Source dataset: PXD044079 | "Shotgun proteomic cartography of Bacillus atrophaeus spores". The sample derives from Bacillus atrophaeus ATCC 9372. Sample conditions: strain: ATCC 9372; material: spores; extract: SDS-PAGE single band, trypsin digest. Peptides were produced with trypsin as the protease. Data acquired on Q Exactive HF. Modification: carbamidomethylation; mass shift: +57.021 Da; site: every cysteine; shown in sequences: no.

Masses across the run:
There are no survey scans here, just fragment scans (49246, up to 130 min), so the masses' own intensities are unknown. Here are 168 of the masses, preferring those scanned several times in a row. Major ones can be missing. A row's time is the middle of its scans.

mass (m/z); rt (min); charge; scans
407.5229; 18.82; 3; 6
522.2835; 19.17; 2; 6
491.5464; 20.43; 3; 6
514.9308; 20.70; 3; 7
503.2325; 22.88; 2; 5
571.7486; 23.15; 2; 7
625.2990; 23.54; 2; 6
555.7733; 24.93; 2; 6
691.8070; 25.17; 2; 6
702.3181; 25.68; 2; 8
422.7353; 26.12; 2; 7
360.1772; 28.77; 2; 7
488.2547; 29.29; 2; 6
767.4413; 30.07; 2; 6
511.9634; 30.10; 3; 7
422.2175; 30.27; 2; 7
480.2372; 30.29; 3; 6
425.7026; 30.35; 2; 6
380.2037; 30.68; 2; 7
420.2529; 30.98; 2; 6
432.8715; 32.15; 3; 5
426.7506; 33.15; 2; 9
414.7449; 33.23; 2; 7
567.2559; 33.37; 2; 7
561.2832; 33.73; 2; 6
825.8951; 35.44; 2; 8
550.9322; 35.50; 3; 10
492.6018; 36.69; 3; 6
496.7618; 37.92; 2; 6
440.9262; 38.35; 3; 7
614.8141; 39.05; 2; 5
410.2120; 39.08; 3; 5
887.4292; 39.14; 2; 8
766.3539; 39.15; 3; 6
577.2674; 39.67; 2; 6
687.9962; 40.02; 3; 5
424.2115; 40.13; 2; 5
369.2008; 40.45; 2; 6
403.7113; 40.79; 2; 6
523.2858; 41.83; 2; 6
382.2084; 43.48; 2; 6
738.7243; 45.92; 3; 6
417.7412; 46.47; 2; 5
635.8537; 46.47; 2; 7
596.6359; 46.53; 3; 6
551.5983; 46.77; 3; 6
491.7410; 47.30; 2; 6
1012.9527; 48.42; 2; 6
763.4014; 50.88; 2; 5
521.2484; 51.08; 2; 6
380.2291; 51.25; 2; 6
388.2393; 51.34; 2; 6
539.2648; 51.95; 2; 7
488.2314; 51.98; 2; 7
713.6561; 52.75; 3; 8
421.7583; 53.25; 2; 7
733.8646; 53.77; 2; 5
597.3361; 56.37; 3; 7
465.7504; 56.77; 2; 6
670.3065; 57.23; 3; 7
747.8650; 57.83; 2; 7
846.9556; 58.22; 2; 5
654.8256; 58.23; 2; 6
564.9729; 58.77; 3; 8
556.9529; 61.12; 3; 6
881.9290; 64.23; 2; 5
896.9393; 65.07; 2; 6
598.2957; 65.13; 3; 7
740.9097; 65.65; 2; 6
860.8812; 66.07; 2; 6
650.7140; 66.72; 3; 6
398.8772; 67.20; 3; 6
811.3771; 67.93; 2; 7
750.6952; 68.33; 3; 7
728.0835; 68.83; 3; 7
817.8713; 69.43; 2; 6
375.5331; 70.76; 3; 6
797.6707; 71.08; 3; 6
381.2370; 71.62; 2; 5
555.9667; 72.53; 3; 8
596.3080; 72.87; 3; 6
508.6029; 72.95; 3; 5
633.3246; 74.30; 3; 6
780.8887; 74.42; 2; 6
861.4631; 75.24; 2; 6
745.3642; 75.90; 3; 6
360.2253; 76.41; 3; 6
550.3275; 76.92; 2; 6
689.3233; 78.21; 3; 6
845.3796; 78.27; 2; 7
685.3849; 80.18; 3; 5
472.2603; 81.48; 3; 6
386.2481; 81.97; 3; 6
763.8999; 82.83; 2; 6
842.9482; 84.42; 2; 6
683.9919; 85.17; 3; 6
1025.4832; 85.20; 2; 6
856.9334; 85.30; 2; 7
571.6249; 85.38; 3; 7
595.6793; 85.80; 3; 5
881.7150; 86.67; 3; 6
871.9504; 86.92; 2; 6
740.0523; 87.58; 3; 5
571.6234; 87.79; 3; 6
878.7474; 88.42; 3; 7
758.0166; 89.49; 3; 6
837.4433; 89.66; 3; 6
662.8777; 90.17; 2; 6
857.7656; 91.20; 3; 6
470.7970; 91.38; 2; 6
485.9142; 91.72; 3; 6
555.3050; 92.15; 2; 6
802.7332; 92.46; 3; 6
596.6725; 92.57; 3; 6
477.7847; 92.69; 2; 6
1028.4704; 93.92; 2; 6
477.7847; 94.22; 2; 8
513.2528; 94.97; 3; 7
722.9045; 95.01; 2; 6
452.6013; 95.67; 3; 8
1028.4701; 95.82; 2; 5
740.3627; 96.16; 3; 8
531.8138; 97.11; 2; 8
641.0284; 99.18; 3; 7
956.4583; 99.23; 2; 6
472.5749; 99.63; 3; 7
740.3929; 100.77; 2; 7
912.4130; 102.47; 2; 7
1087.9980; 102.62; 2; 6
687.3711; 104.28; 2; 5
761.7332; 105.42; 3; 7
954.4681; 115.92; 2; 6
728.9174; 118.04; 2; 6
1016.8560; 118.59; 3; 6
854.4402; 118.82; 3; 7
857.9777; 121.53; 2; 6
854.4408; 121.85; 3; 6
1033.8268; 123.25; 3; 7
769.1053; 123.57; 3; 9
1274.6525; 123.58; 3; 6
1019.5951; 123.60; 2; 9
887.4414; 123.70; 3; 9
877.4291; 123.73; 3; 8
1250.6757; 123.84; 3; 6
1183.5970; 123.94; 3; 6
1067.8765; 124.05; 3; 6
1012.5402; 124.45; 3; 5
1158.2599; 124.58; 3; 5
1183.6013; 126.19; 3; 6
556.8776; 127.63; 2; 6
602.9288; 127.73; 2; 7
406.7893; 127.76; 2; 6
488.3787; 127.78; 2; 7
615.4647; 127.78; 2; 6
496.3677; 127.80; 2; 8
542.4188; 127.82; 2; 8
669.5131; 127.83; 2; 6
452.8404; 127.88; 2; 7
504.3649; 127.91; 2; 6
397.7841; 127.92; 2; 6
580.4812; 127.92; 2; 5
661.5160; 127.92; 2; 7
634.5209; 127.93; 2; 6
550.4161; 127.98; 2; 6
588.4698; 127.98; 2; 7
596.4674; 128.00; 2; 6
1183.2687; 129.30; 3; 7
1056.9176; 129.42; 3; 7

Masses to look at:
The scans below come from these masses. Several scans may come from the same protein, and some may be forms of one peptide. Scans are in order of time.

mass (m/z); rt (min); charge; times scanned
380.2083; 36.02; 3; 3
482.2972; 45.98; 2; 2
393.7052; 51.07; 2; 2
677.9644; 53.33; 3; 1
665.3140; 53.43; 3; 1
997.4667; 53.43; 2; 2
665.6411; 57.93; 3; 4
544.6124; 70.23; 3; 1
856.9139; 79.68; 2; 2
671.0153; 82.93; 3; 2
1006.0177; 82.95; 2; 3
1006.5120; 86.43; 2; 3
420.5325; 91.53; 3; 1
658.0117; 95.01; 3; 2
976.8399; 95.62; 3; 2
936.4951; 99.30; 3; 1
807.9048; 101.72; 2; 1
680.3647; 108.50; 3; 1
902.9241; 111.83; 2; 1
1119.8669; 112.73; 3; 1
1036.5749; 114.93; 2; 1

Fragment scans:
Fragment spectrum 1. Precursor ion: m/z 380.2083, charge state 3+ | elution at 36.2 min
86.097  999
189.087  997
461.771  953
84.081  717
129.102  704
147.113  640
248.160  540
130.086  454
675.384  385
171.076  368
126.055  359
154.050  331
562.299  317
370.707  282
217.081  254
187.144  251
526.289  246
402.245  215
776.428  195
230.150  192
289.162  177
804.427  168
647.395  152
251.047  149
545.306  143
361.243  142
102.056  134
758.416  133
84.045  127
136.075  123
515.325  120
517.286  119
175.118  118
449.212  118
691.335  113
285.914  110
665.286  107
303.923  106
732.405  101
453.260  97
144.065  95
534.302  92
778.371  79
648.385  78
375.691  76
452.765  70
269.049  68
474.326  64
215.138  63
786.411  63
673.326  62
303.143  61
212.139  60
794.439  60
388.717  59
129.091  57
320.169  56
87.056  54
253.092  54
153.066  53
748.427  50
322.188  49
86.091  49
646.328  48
Proposed peptide: SEYREIITK
Match confidence: firm, 99%
Ion assignments: 147.113 is y1 | 248.160 is y2 | 361.243 is y3 | 474.326 is y4 | 461.771 is y7^2+ | 526.289 is y8^2+ | 217.081 is b2 | 665.286 is b5 | 778.371 is b6 | 129.102 is y1-H2O | 130.086 is y1-NH3 | 230.150 is y2-H2O | 452.765 is y7-H2O^2+ | 453.260 is y7-NH3^2+ | 517.286 is y8-H2O^2+ | 189.087 is a2 | 187.144 is int(IT-CO) | 215.138 is int(IT) | 320.169 is int(YR) | 449.212 is int(EYR) | 562.299 is int(YREI) | 84.045 is E-H2O immonium | 84.081 is K-NH3 immonium | 86.097 is L/I immonium | 102.056 is E immonium | 136.075 is Y immonium

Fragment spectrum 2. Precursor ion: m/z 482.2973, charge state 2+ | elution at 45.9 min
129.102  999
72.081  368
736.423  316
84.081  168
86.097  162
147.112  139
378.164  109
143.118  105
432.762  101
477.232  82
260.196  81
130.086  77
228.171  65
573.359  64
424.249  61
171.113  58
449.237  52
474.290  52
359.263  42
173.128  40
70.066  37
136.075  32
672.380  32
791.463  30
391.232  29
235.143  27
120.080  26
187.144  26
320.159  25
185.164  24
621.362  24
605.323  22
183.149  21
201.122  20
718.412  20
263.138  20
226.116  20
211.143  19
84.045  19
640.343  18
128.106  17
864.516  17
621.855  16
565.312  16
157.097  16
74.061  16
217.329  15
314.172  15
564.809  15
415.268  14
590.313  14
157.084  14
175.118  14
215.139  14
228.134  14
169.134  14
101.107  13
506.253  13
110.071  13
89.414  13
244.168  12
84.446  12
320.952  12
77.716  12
Proposed peptide: VKYVDVIK
Match confidence: firm, 99%
Ion assignments: 147.112 is y1 | 260.196 is y2 | 359.263 is y3 | 474.290 is y4 | 573.359 is y5 | 736.423 is y6 | 864.516 is y7 | 432.762 is y7^2+ | 228.171 is b2 | 391.232 is b3 | 605.323 is b5 | 129.102 is y1-H2O | 130.086 is y1-NH3 | 718.412 is y6-H2O | 424.249 is y7-NH3^2+ | 211.143 is b2-NH3 | 235.143 is int(YV-CO) | 263.138 is int(YV) | 314.172 is int(VDV) | 378.164 is int(YVD) | 477.232 is int(YVDV) | 72.081 is V immonium | 84.081 is K-NH3 immonium | 86.097 is L/I immonium | 101.107 is K immonium | 136.075 is Y immonium

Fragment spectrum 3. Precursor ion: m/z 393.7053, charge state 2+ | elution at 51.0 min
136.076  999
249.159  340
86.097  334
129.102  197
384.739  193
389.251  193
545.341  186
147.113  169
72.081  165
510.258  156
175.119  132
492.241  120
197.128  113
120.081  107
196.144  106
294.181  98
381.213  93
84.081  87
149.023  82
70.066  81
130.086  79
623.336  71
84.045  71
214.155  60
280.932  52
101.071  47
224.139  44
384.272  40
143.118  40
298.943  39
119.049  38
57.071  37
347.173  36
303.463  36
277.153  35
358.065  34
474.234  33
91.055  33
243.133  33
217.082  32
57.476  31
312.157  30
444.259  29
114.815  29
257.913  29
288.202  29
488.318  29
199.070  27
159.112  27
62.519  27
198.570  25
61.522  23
Proposed peptide: unassigned

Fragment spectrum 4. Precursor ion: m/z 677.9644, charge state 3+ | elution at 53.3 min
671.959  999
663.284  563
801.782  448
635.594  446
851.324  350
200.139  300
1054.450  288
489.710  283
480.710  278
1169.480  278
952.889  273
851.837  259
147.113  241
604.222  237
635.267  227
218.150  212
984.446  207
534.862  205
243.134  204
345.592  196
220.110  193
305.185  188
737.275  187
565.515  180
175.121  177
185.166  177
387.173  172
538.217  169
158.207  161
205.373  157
Proposed peptide: YRDNNYLDDEHEVIAK with a potassium ion in place of a proton (+37.956 Da); the site is not settled
Match confidence: good, 90%
Ion assignments: 147.113 is y1 | 218.150 is y2 | 489.710 is y8^2+ | 663.284 is b5 | 1054.450 is b8 | 1169.480 is b9 | 737.275 is b11^2+ | 801.782 is b12^2+ | 851.324 is b13^2+ | 200.139 is y2-H2O | 480.710 is y8-H2O^2+ | 538.217 is y9-H2O^2+ | 671.959 is prec-H2O^3+

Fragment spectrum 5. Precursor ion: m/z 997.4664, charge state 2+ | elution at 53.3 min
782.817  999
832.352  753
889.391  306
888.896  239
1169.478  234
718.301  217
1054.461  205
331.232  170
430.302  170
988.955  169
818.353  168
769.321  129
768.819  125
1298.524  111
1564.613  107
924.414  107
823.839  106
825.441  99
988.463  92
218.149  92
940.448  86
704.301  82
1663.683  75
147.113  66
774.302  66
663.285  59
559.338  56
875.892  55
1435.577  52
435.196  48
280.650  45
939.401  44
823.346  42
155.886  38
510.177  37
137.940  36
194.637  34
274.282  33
Compared with scan 4, the neutral mass is about 37.95 Da lighter. Shared peaks include that scan's b5, b8, b9, y1 and y2. Shifted by that mass, divided by the ion's charge: scan 4's b11^2+ to 718.301, b12^2+ to 782.817, b13^2+ to 832.352.
Proposed peptide: YRDNNYLDDEHEVIAK
Match confidence: firm, 99%
Ion assignments: 147.113 is y1 | 218.149 is y2 | 331.232 is y3 | 430.302 is y4 | 559.338 is y5 | 825.441 is y7 | 435.196 is b3 | 663.285 is b5 | 1054.461 is b8 | 1169.478 is b9 | 1298.524 is b10 | 1435.577 is b11 | 718.301 is b11^2+ | 1564.613 is b12 | 782.817 is b12^2+ | 1663.683 is b13 | 832.352 is b13^2+ | 888.896 is b14^2+ | 924.414 is b15^2+ | 774.302 is b12-NH3^2+ | 823.346 is b13-H2O^2+ | 823.839 is b13-NH3^2+ | 988.463 is prec-H2O^2+ | 988.955 is prec-NH3^2+ | 889.391 is b14^2+ isotope

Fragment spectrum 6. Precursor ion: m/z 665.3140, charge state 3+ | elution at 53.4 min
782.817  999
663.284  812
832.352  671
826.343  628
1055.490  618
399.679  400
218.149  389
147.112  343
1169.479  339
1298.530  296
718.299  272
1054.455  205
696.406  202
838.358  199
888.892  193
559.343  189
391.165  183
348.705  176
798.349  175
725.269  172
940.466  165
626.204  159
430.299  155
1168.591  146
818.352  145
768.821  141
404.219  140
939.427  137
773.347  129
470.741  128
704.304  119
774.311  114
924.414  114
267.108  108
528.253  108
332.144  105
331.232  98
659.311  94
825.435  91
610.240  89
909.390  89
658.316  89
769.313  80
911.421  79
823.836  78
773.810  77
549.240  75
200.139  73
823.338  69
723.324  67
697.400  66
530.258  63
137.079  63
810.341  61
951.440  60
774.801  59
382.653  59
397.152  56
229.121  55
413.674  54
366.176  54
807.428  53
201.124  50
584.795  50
The same neutral mass as scan 5, at another charge and at about the same time. The peaks in common include that scan's b14^2+, b15^2+, y1, y2, y3, y4, y5 and y7.
Proposed peptide: YRDNNYLDDEHEVIAK
Match confidence: firm, 99%
Ion assignments: 147.112 is y1 | 218.149 is y2 | 331.232 is y3 | 430.299 is y4 | 559.343 is y5 | 696.406 is y6 | 348.705 is y6^2+ | 825.435 is y7 | 940.466 is y8 | 470.741 is y8^2+ | 1055.490 is y9 | 528.253 is y9^2+ | 1168.591 is y10 | 584.795 is y10^2+ | 549.240 is b4 | 663.284 is b5 | 332.144 is b5^2+ | 826.343 is b6 | 413.674 is b6^2+ | 939.427 is b7 | 1054.455 is b8 | 1169.479 is b9 | 1298.530 is b10 | 718.299 is b11^2+ | 782.817 is b12^2+ | 832.352 is b13^2+ | 888.892 is b14^2+ | 924.414 is b15^2+ | 200.139 is y2-H2O | 201.124 is y2-NH3 | 807.428 is y7-H2O | 404.219 is y7-H2O^2+ | 773.810 is b12-H2O^2+ | 774.311 is b12-NH3^2+ | 823.338 is b13-H2O^2+ | 823.836 is b13-NH3^2+ | 798.349 is a6 | 659.311 is prec-H2O^3+ | 267.108 is int(EH) | 366.176 is int(HEV)

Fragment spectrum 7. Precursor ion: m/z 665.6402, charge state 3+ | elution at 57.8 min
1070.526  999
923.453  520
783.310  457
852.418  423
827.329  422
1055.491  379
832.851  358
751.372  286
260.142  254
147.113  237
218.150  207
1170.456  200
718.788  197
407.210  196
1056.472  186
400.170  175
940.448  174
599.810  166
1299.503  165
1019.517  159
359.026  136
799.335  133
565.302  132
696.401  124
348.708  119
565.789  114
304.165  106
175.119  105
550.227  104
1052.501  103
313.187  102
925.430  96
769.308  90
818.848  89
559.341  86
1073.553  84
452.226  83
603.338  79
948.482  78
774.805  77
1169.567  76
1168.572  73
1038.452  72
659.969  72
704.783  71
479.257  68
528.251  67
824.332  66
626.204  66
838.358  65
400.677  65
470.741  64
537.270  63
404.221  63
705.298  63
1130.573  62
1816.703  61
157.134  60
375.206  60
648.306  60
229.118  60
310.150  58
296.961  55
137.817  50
Relative to scan 6, the neutral mass is about 0.98 Da heavier. Recurring here: that scan's y2, y5, y6, y6^2+, y8^2+, y9, y9^2+ and y10. Moved by the same mass, divided by the ion's charge: scan 6's b4 to 550.227, b6 to 827.329, b9 to 1170.456, b10 to 1299.503, b11^2+ to 718.788.
Proposed peptide: YRDN[Deamidated]NYLDDEHEVIAK
Match confidence: good, 90%
Ion assignments: 147.113 is y1 | 218.150 is y2 | 559.341 is y5 | 696.401 is y6 | 348.708 is y6^2+ | 470.741 is y8^2+ | 1055.491 is y9 | 528.251 is y9^2+ | 1168.572 is y10 | 550.227 is b4 | 827.329 is b6 | 1170.456 is b9 | 1299.503 is b10 | 718.788 is b11^2+ | 783.310 is b12^2+ | 832.851 is b13^2+ | 404.221 is y7-H2O^2+ | 923.453 is y8-NH3 | 774.805 is b12-NH3^2+ | 824.332 is b13-NH3^2+ | 407.210 is a3 | 799.335 is a6 | 659.969 is prec-NH3^3+ | 229.118 is int(LD) | 479.257 is int(HEVI) | 1169.567 is y10 isotope

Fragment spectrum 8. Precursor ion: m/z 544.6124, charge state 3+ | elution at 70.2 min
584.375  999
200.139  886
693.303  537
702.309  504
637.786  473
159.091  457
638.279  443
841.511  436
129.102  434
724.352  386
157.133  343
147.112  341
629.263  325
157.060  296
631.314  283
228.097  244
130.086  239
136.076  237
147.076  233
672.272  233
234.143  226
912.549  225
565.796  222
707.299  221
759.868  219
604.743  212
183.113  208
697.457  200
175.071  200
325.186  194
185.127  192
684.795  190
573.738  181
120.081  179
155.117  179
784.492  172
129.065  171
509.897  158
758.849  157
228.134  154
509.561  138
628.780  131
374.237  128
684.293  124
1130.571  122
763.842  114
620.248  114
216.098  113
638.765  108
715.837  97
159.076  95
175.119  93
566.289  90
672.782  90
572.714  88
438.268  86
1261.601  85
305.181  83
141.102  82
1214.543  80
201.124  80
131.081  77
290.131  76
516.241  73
Proposed peptide: IAWMTNDRPEIASK
Match confidence: firm, 99%
Ion assignments: 147.112 is y1 | 234.143 is y2 | 305.181 is y3 | 1130.571 is y10 | 565.796 is y10^2+ | 1261.601 is y11 | 631.314 is y11^2+ | 724.352 is y12^2+ | 759.868 is y13^2+ | 185.127 is b2 | 1214.543 is b10 | 129.102 is y1-H2O | 130.086 is y1-NH3 | 201.124 is y4-NH3^2+ | 715.837 is y12-NH3^2+ | 157.133 is a2 | 159.091 is W immonium

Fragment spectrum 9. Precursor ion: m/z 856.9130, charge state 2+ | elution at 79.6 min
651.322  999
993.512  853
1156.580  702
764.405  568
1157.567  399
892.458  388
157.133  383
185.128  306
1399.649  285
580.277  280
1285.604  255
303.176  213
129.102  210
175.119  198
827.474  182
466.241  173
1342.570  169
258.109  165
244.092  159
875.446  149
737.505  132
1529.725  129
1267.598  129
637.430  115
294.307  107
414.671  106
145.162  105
Proposed peptide: ALENEYTQIANYQR
Match confidence: firm, 99%
Ion assignments: 175.119 is y1 | 303.176 is y2 | 466.241 is y3 | 580.277 is y4 | 651.322 is y5 | 764.405 is y6 | 892.458 is y7 | 993.512 is y8 | 1156.580 is y9 | 1285.604 is y10 | 1399.649 is y11 | 185.128 is b2 | 875.446 is y7-NH3 | 1267.598 is y10-H2O | 157.133 is a2 | 244.092 is int(EN)

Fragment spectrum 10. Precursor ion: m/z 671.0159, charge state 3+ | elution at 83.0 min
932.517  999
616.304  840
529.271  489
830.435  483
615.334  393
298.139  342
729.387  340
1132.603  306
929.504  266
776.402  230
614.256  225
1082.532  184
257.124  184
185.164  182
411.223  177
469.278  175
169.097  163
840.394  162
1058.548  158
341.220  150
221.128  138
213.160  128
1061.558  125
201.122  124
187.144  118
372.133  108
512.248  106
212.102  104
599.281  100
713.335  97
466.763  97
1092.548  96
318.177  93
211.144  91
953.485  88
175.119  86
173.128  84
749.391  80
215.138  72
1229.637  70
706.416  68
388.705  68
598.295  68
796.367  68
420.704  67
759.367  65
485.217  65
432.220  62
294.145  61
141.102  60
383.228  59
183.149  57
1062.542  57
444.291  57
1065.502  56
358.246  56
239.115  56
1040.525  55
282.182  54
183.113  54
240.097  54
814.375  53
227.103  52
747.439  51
Proposed peptide: VLQQPNCLEVTISPNGNK
Match confidence: firm, 99%
Ion assignments: 318.177 is y3 | 432.220 is y4 | 529.271 is y5 | 616.304 is y6 | 729.387 is y7 | 830.435 is y8 | 929.504 is y9 | 1058.548 is y10 | 213.160 is b2 | 341.220 is b3 | 469.278 is b4 | 953.485 is b8 | 1082.532 is b9 | 512.248 is y5-NH3 | 598.295 is y6-H2O | 599.281 is y6-NH3 | 1065.502 is b9-NH3 | 185.164 is a2 | 173.128 is int(VT-CO) | 183.113 is int(VT-H2O) | 187.144 is int(TI-CO) | 201.122 is int(VT) | 212.102 is int(PN) | 215.138 is int(TI) | 257.124 is int(QQ) | 372.133 is int(PNC) | 485.217 is int(PNCL) | 614.256 is int(PNCLE)

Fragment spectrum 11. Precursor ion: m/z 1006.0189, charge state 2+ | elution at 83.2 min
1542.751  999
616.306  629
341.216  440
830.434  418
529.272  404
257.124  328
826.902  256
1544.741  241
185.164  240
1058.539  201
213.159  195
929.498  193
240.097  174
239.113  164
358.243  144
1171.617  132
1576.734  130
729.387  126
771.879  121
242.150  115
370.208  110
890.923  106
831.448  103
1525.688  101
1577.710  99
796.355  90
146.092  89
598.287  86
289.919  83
The same neutral mass as scan 10, at another charge and at about the same time. Recurring here: that scan's b2, b3, y5, y6, y7, y8, y9 and y10.
Proposed peptide: VLQQPNCLEVTISPNGNK
Match confidence: firm, 99%
Ion assignments: 529.272 is y5 | 616.306 is y6 | 729.387 is y7 | 830.434 is y8 | 929.498 is y9 | 1058.539 is y10 | 1171.617 is y11 | 1542.751 is y14 | 771.879 is y14^2+ | 213.159 is b2 | 341.216 is b3 | 598.287 is y6-H2O | 826.902 is y15-H2O^2+ | 890.923 is y16-H2O^2+ | 185.164 is a2 | 242.150 is int(LQ) | 257.124 is int(QQ) | 370.208 is int(LQQ)

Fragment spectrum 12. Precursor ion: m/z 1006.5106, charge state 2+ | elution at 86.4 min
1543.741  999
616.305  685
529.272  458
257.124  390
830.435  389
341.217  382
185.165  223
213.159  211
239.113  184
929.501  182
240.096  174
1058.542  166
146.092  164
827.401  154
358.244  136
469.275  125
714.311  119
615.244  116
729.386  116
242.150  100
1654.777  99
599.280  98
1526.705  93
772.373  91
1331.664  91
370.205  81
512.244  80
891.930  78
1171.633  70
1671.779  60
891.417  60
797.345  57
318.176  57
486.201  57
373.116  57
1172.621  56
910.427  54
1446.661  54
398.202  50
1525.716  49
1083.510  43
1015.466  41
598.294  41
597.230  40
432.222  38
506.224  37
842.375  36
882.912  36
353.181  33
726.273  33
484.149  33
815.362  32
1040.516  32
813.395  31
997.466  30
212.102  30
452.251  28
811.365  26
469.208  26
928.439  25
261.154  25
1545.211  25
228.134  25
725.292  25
Relative to scan 10, the neutral mass is about 0.98 Da heavier. Recurring here: that scan's y3, y4, y5, y6, y7, y8, y9 and y10. Shifted by that mass: that scan's b9 to 1083.510.
Proposed peptide: VLQQPN[Deamidated]CLEVTISPNGNK
Match confidence: firm, 99%
Ion assignments: 261.154 is y2 | 318.176 is y3 | 432.222 is y4 | 529.272 is y5 | 616.305 is y6 | 729.386 is y7 | 830.435 is y8 | 929.501 is y9 | 1058.542 is y10 | 1171.633 is y11 | 1331.664 is y12 | 1543.741 is y14 | 772.373 is y14^2+ | 213.159 is b2 | 341.217 is b3 | 469.275 is b4 | 1083.510 is b9 | 512.244 is y5-NH3 | 598.294 is y6-H2O | 599.280 is y6-NH3 | 1525.716 is y14-H2O | 1526.705 is y14-NH3 | 1654.777 is y15-NH3 | 827.401 is y15-H2O^2+ | 891.417 is y16-H2O^2+ | 452.251 is b4-NH3 | 185.165 is a2 | 212.102 is int(PN) | 242.150 is int(LQ) | 257.124 is int(QQ) | 370.205 is int(LQQ) | 373.116 is int(PN[Deamidated]C) | 486.201 is int(PN[Deamidated]CL) | 615.244 is int(PN[Deamidated]CLE) | 714.311 is int(PN[Deamidated]CLEV)

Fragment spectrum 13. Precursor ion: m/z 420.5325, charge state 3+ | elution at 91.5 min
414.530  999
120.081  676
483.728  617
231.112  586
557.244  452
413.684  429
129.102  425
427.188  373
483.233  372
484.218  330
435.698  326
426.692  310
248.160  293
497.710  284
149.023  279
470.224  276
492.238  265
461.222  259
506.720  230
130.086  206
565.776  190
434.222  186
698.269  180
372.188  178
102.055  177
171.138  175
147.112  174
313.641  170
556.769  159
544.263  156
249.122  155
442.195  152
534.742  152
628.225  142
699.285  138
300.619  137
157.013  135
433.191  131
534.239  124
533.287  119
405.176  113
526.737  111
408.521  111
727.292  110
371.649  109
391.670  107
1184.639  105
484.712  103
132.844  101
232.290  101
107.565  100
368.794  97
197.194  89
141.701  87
Proposed peptide: EFLAEVVGETK and a calcium ion in place of two protons (+37.947 Da), position not fixed by the fragments
Match confidence: good, 90%
Ion assignments: 147.112 is y1 | 248.160 is y2 | 434.222 is y4 | 533.287 is y5 | 435.698 is y8^2+ | 492.238 is y9^2+ | 565.776 is y10^2+ | 628.225 is b5 | 727.292 is b6 | 129.102 is y1-H2O | 130.086 is y1-NH3 | 391.670 is y7-NH3^2+ | 426.692 is y8-H2O^2+ | 427.188 is y8-NH3^2+ | 483.233 is y9-H2O^2+ | 483.728 is y9-NH3^2+ | 556.769 is y10-H2O^2+ | 372.188 is b3-H2O | 102.055 is a1 | 249.122 is a2 | 414.530 is prec-H2O^3+ | 120.081 is F immonium

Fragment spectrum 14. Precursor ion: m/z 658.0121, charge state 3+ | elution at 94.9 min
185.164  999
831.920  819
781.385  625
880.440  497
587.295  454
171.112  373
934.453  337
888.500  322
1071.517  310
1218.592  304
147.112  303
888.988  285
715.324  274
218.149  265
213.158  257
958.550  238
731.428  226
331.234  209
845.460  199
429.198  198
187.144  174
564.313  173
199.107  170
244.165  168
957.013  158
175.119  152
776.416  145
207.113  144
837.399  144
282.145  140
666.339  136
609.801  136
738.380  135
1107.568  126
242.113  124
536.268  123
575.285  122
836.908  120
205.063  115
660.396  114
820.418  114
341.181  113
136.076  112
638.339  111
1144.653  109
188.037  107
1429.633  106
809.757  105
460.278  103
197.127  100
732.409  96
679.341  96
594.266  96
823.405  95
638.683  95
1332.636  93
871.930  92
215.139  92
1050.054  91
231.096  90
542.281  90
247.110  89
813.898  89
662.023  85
Proposed peptide: LVPTTEIFHNCSLELAK
Match confidence: firm, 99%
Ion assignments: 147.112 is y1 | 218.149 is y2 | 331.234 is y3 | 460.278 is y4 | 660.396 is y6 | 820.418 is y7 | 934.453 is y8 | 1071.517 is y9 | 536.268 is y9^2+ | 1218.592 is y10 | 609.801 is y10^2+ | 666.339 is y11^2+ | 781.385 is y13^2+ | 831.920 is y14^2+ | 880.440 is y15^2+ | 587.295 is y15^3+ | 213.158 is b2 | 823.405 is y14-NH3^2+ | 871.930 is y15-NH3^2+ | 185.164 is a2 | 171.112 is int(PT-CO) | 197.127 is int(VP) | 199.107 is int(PT) | 231.096 is int(TE) | 429.198 is int(PTTE) | 542.281 is int(PTTEI)

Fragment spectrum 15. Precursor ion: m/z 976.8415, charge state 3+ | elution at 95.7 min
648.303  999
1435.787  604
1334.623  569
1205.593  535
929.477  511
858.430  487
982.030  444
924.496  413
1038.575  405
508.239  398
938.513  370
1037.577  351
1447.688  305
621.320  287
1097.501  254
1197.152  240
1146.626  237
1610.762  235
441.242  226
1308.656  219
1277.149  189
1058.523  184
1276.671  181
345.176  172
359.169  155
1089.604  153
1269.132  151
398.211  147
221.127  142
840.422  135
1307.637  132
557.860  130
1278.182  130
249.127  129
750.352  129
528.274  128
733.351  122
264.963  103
Proposed peptide: FTQCTNTISPSQKPTSILGGWIINHK
Match confidence: good, 90%
Ion assignments: 398.211 is y3 | 924.496 is y8 | 1037.577 is y9 | 1435.787 is y13 | 938.513 is y17^2+ | 982.030 is y18^2+ | 1038.575 is y19^2+ | 1276.671 is y23^2+ | 359.169 is b3-H2O | 221.127 is a2 | 441.242 is int(PSQK)

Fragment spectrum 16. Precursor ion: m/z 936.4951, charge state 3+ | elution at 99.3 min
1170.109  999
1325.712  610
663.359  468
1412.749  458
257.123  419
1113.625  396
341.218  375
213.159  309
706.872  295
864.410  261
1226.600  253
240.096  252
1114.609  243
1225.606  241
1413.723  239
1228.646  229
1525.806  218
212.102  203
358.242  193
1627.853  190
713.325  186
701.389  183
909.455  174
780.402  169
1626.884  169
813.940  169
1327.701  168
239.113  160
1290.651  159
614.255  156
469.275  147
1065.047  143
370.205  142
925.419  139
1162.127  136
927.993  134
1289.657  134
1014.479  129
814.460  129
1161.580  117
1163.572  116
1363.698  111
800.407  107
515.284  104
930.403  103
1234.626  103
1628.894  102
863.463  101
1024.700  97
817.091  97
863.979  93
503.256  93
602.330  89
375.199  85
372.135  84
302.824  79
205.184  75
Compared with scan 12, this peptide measures about 795.46 Da heavier. Recurring here: that scan's b2, b3 and b4. Shifted by that mass, divided by the ion's charge: scan 12's y3 to 1113.625 (y10 here), y14^2+ to 1170.109 (y21^2+ here).
Proposed peptide: VLQQPNCLEVTISPN[Deamidated]GNKIVVQAER
Match confidence: good, 90%
Also possible: VLQQPNCLEVTISPNGN[Deamidated]KIVVQAER [speculative, 10%]
These differ only in where the modification sits.
Ion assignments under the best match: 375.199 is y3 | 503.256 is y4 | 602.330 is y5 | 701.389 is y6 | 1113.625 is y10 | 1228.646 is y11 | 1325.712 is y12 | 663.359 is y12^2+ | 1412.749 is y13 | 706.872 is y13^2+ | 1525.806 is y14 | 1626.884 is y15 | 813.940 is y15^2+ | 863.463 is y16^2+ | 927.993 is y17^2+ | 1170.109 is y21^2+ | 213.159 is b2 | 341.218 is b3 | 469.275 is b4 | 1161.580 is y21-NH3^2+ | 1225.606 is y22-NH3^2+ | 1289.657 is y23-NH3^2+ | 1163.572 is b10-H2O | 212.102 is int(PN) | 257.123 is int(QQ) | 370.205 is int(LQQ) | 372.135 is int(PNC) | 614.255 is int(PNCLE) | 713.325 is int(PNCLEV)

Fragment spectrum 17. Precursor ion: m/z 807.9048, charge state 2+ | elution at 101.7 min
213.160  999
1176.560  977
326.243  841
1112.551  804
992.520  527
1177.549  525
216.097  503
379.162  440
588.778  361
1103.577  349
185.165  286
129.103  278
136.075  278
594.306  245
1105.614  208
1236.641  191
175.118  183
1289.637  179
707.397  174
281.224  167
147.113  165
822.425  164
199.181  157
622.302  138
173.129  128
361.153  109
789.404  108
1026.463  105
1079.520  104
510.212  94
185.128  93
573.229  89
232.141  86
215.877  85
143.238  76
Proposed peptide: TNYMLGIDIGTTSTK
Match confidence: firm, 99%
Ion assignments: 147.113 is y1 | 594.306 is y6 | 707.397 is y7 | 822.425 is y8 | 992.520 is y10 | 1105.614 is y11 | 1236.641 is y12 | 216.097 is b2 | 379.162 is b3 | 129.103 is y1-H2O | 361.153 is b3-H2O | 136.075 is Y immonium

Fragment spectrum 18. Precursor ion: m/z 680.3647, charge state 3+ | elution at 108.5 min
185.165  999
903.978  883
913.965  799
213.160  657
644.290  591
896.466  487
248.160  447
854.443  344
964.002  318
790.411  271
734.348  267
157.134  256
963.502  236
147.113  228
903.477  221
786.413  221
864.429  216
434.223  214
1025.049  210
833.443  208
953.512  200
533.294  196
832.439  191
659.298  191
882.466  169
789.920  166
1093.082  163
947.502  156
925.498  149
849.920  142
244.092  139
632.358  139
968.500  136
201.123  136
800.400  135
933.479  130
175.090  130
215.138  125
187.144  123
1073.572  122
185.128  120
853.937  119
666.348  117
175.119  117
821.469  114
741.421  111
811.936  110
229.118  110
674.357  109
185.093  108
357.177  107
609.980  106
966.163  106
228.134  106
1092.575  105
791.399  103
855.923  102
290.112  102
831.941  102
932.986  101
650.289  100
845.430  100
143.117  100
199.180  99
Relative to scan 13, this peptide measures about 779.50 Da heavier. The peaks in common include that scan's y1, y2, y4 and y5.
Proposed peptide: IVVQAEREFLAEVVGETK plus a sodium ion in place of a proton (+21.982 Da), site not determined
Match confidence: good, 90%
Ion assignments: 147.113 is y1 | 248.160 is y2 | 434.223 is y4 | 533.294 is y5 | 632.358 is y6 | 832.439 is y8 | 1092.575 is y10 | 800.400 is y14^2+ | 864.429 is y15^2+ | 913.965 is y16^2+ | 963.502 is y17^2+ | 213.160 is b2 | 947.502 is b8 | 831.941 is b15^2+ | 896.466 is b16^2+ | 791.399 is y14-H2O^2+ | 855.923 is y15-NH3^2+ | 185.165 is a2 | 674.357 is prec-H2O^3+ | 157.134 is int(LA-CO) | 185.128 is int(LA) | 201.123 is int(EV-CO) | 228.134 is int(VQ) | 229.118 is int(EV) | 964.002 is y17^2+ isotope

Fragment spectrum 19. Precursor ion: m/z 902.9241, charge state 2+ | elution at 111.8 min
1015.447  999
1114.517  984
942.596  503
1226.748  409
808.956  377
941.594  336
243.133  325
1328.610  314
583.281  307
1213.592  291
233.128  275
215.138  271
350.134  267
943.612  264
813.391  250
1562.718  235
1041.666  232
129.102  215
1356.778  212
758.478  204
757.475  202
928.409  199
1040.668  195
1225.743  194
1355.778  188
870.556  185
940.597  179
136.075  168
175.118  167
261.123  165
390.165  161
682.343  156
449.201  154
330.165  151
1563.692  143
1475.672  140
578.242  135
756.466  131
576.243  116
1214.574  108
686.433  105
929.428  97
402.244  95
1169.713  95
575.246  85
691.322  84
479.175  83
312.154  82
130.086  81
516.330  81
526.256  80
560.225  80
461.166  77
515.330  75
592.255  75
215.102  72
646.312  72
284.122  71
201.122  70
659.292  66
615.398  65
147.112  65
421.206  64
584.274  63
Proposed peptide: IESFDVVSDMVGSTYR
Match confidence: firm, 99%
Ion assignments: 175.118 is y1 | 526.256 is y4 | 583.281 is y5 | 682.343 is y6 | 813.391 is y7 | 928.409 is y8 | 1015.447 is y9 | 1114.517 is y10 | 1213.592 is y11 | 1328.610 is y12 | 1475.672 is y13 | 1562.718 is y14 | 243.133 is b2 | 330.165 is b3 | 592.255 is b5 | 691.322 is b6 | 312.154 is b3-H2O | 215.138 is a2 | 215.102 is int(DV) | 350.134 is int(SFD) | 449.201 is int(SFDV) | 479.175 is int(ESFD) | 136.075 is Y immonium

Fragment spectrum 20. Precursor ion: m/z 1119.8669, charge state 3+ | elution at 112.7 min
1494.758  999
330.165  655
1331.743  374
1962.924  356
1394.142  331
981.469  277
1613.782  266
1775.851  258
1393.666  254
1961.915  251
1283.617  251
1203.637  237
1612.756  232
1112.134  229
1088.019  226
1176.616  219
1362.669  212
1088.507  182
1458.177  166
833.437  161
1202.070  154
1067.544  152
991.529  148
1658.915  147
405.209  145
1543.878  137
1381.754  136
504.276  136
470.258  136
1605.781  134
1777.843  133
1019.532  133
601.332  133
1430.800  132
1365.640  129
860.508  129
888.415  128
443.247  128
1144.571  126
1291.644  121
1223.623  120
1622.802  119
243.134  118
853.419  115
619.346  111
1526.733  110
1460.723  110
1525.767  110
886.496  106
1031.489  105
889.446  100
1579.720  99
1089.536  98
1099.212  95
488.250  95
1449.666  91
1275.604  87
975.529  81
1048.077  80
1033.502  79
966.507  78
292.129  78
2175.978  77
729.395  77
Proposed peptide: TVEIEGYYDINVWYSYADNTKTEVVTER
Match confidence: firm, 99%
Ion assignments: 405.209 is y3 | 504.276 is y4 | 833.437 is y7 | 1176.616 is y10 | 1291.644 is y11 | 1362.669 is y12 | 1525.767 is y13 | 1612.756 is y14 | 1775.851 is y15 | 888.415 is y15^2+ | 1961.915 is y16 | 981.469 is y16^2+ | 1088.019 is y18^2+ | 1144.571 is y19^2+ | 1202.070 is y20^2+ | 1283.617 is y21^2+ | 1393.666 is y23^2+ | 1458.177 is y24^2+ | 330.165 is b3 | 443.247 is b4 | 1449.666 is y24-NH3^2+ | 1962.924 is y16 isotope

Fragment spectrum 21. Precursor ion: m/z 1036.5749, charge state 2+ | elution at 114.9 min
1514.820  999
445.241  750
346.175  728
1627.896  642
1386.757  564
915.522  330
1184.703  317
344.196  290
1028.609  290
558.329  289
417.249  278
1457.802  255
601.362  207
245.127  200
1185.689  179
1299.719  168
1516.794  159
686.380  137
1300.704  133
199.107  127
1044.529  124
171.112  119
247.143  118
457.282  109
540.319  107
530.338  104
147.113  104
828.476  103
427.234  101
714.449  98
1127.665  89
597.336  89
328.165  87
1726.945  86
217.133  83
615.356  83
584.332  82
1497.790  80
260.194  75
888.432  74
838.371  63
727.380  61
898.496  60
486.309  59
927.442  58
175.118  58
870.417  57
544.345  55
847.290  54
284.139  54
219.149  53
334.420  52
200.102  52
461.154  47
Proposed peptide: TPFVIGASDGVLSNLGVNAIK
Match confidence: firm, 99%
Ion assignments: 147.113 is y1 | 260.194 is y2 | 544.345 is y5 | 601.362 is y6 | 714.449 is y7 | 915.522 is y9 | 1028.609 is y10 | 1127.665 is y11 | 1184.703 is y12 | 1299.719 is y13 | 1386.757 is y14 | 1457.802 is y15 | 1514.820 is y16 | 1726.945 is y18 | 199.107 is b2 | 346.175 is b3 | 445.241 is b4 | 558.329 is b5 | 615.356 is b6 | 686.380 is b7 | 888.432 is b9 | 1044.529 is b11 | 1627.896 is b17 | 584.332 is y6-NH3 | 898.496 is y9-NH3 | 1497.790 is y16-NH3 | 328.165 is b3-H2O | 427.234 is b4-H2O | 540.319 is b5-H2O | 597.336 is b6-H2O | 927.442 is b10-H2O | 171.112 is a2 | 417.249 is a4 | 217.133 is int(PF-CO) | 219.149 is int(FV-CO) | 245.127 is int(PF) | 247.143 is int(FV) | 344.196 is int(PFV) | 457.282 is int(PFVI)

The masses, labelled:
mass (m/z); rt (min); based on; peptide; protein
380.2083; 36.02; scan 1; SEYREIITK; Spore coat protein E (A0ABM5LWF3)
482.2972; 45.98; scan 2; VKYVDVIK; Spore coat protein E (A0ABM5LWF3)
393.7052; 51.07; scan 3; no label; -
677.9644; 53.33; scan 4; YRDNNYLDDEHEVIAK and a potassium ion in place of a proton (+37.956 Da), position not fixed by the fragments; Spore coat protein E (A0ABM5LWF3)
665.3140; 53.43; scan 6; YRDNNYLDDEHEVIAK; Spore coat protein E (A0ABM5LWF3)
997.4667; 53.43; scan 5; YRDNNYLDDEHEVIAK; Spore coat protein E (A0ABM5LWF3)
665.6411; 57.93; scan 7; YRDN[Deamidated]NYLDDEHEVIAK; Spore coat protein E (A0ABM5LWF3)
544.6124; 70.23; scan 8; IAWMTNDRPEIASK; Gluconate kinase (A0ABN3ZFA5)
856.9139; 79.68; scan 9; ALENEYTQIANYQR; Gluconate kinase (A0ABN3ZFA5)
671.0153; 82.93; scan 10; VLQQPNCLEVTISPNGNK; Spore coat protein E (A0ABM5LWF3)
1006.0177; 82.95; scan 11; VLQQPNCLEVTISPNGNK; Spore coat protein E (A0ABM5LWF3)
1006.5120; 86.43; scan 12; VLQQPN[Deamidated]CLEVTISPNGNK; Spore coat protein E (A0ABM5LWF3)
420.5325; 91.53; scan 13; EFLAEVVGETK with a calcium ion in place of two protons (+37.947 Da); the site is not settled; Spore coat protein E (A0ABM5LWF3)
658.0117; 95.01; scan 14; LVPTTEIFHNCSLELAK; Gluconate kinase (A0ABN3ZFA5)
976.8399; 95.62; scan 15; FTQCTNTISPSQKPTSILGGWIINHK; Spore coat protein E (A0ABM5LWF3)
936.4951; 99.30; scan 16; VLQQPNCLEVTISPN[Deamidated]GNKIVVQAER (site uncertain); Spore coat protein E (A0ABM5LWF3)
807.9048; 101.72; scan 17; TNYMLGIDIGTTSTK; Gluconate kinase (A0ABN3ZFA5)
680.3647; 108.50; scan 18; IVVQAEREFLAEVVGETK with a sodium ion in place of a proton (+21.982 Da); the site is not settled; Spore coat protein E (A0ABM5LWF3)
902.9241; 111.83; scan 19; IESFDVVSDMVGSTYR; Gluconate kinase (A0ABN3ZFA5)
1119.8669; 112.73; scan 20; TVEIEGYYDINVWYSYADNTKTEVVTER; Spore coat protein E (A0ABM5LWF3)
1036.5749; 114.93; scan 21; TPFVIGASDGVLSNLGVNAIK; Gluconate kinase (A0ABN3ZFA5)

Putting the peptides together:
- Scans 1, 2, 4, 5, 6, 7, 10, 11, 12, 13, 15, 16, 18 and 20: 9 peptides of Spore coat protein E (BATR1942_06320, A0ABM5LWF3). These scans cover residues 2-10, 19-44, 53-88 and 91-142 of its 181 residues.
- Scans 8, 9, 14, 17, 19 and 21: 6 peptides of Gluconate kinase (BATR1942_18015, A0ABN3ZFA5). These scans cover residues 2-16, 137-150, 207-223, 231-251, 455-470 and 494-507 of its 513 residues.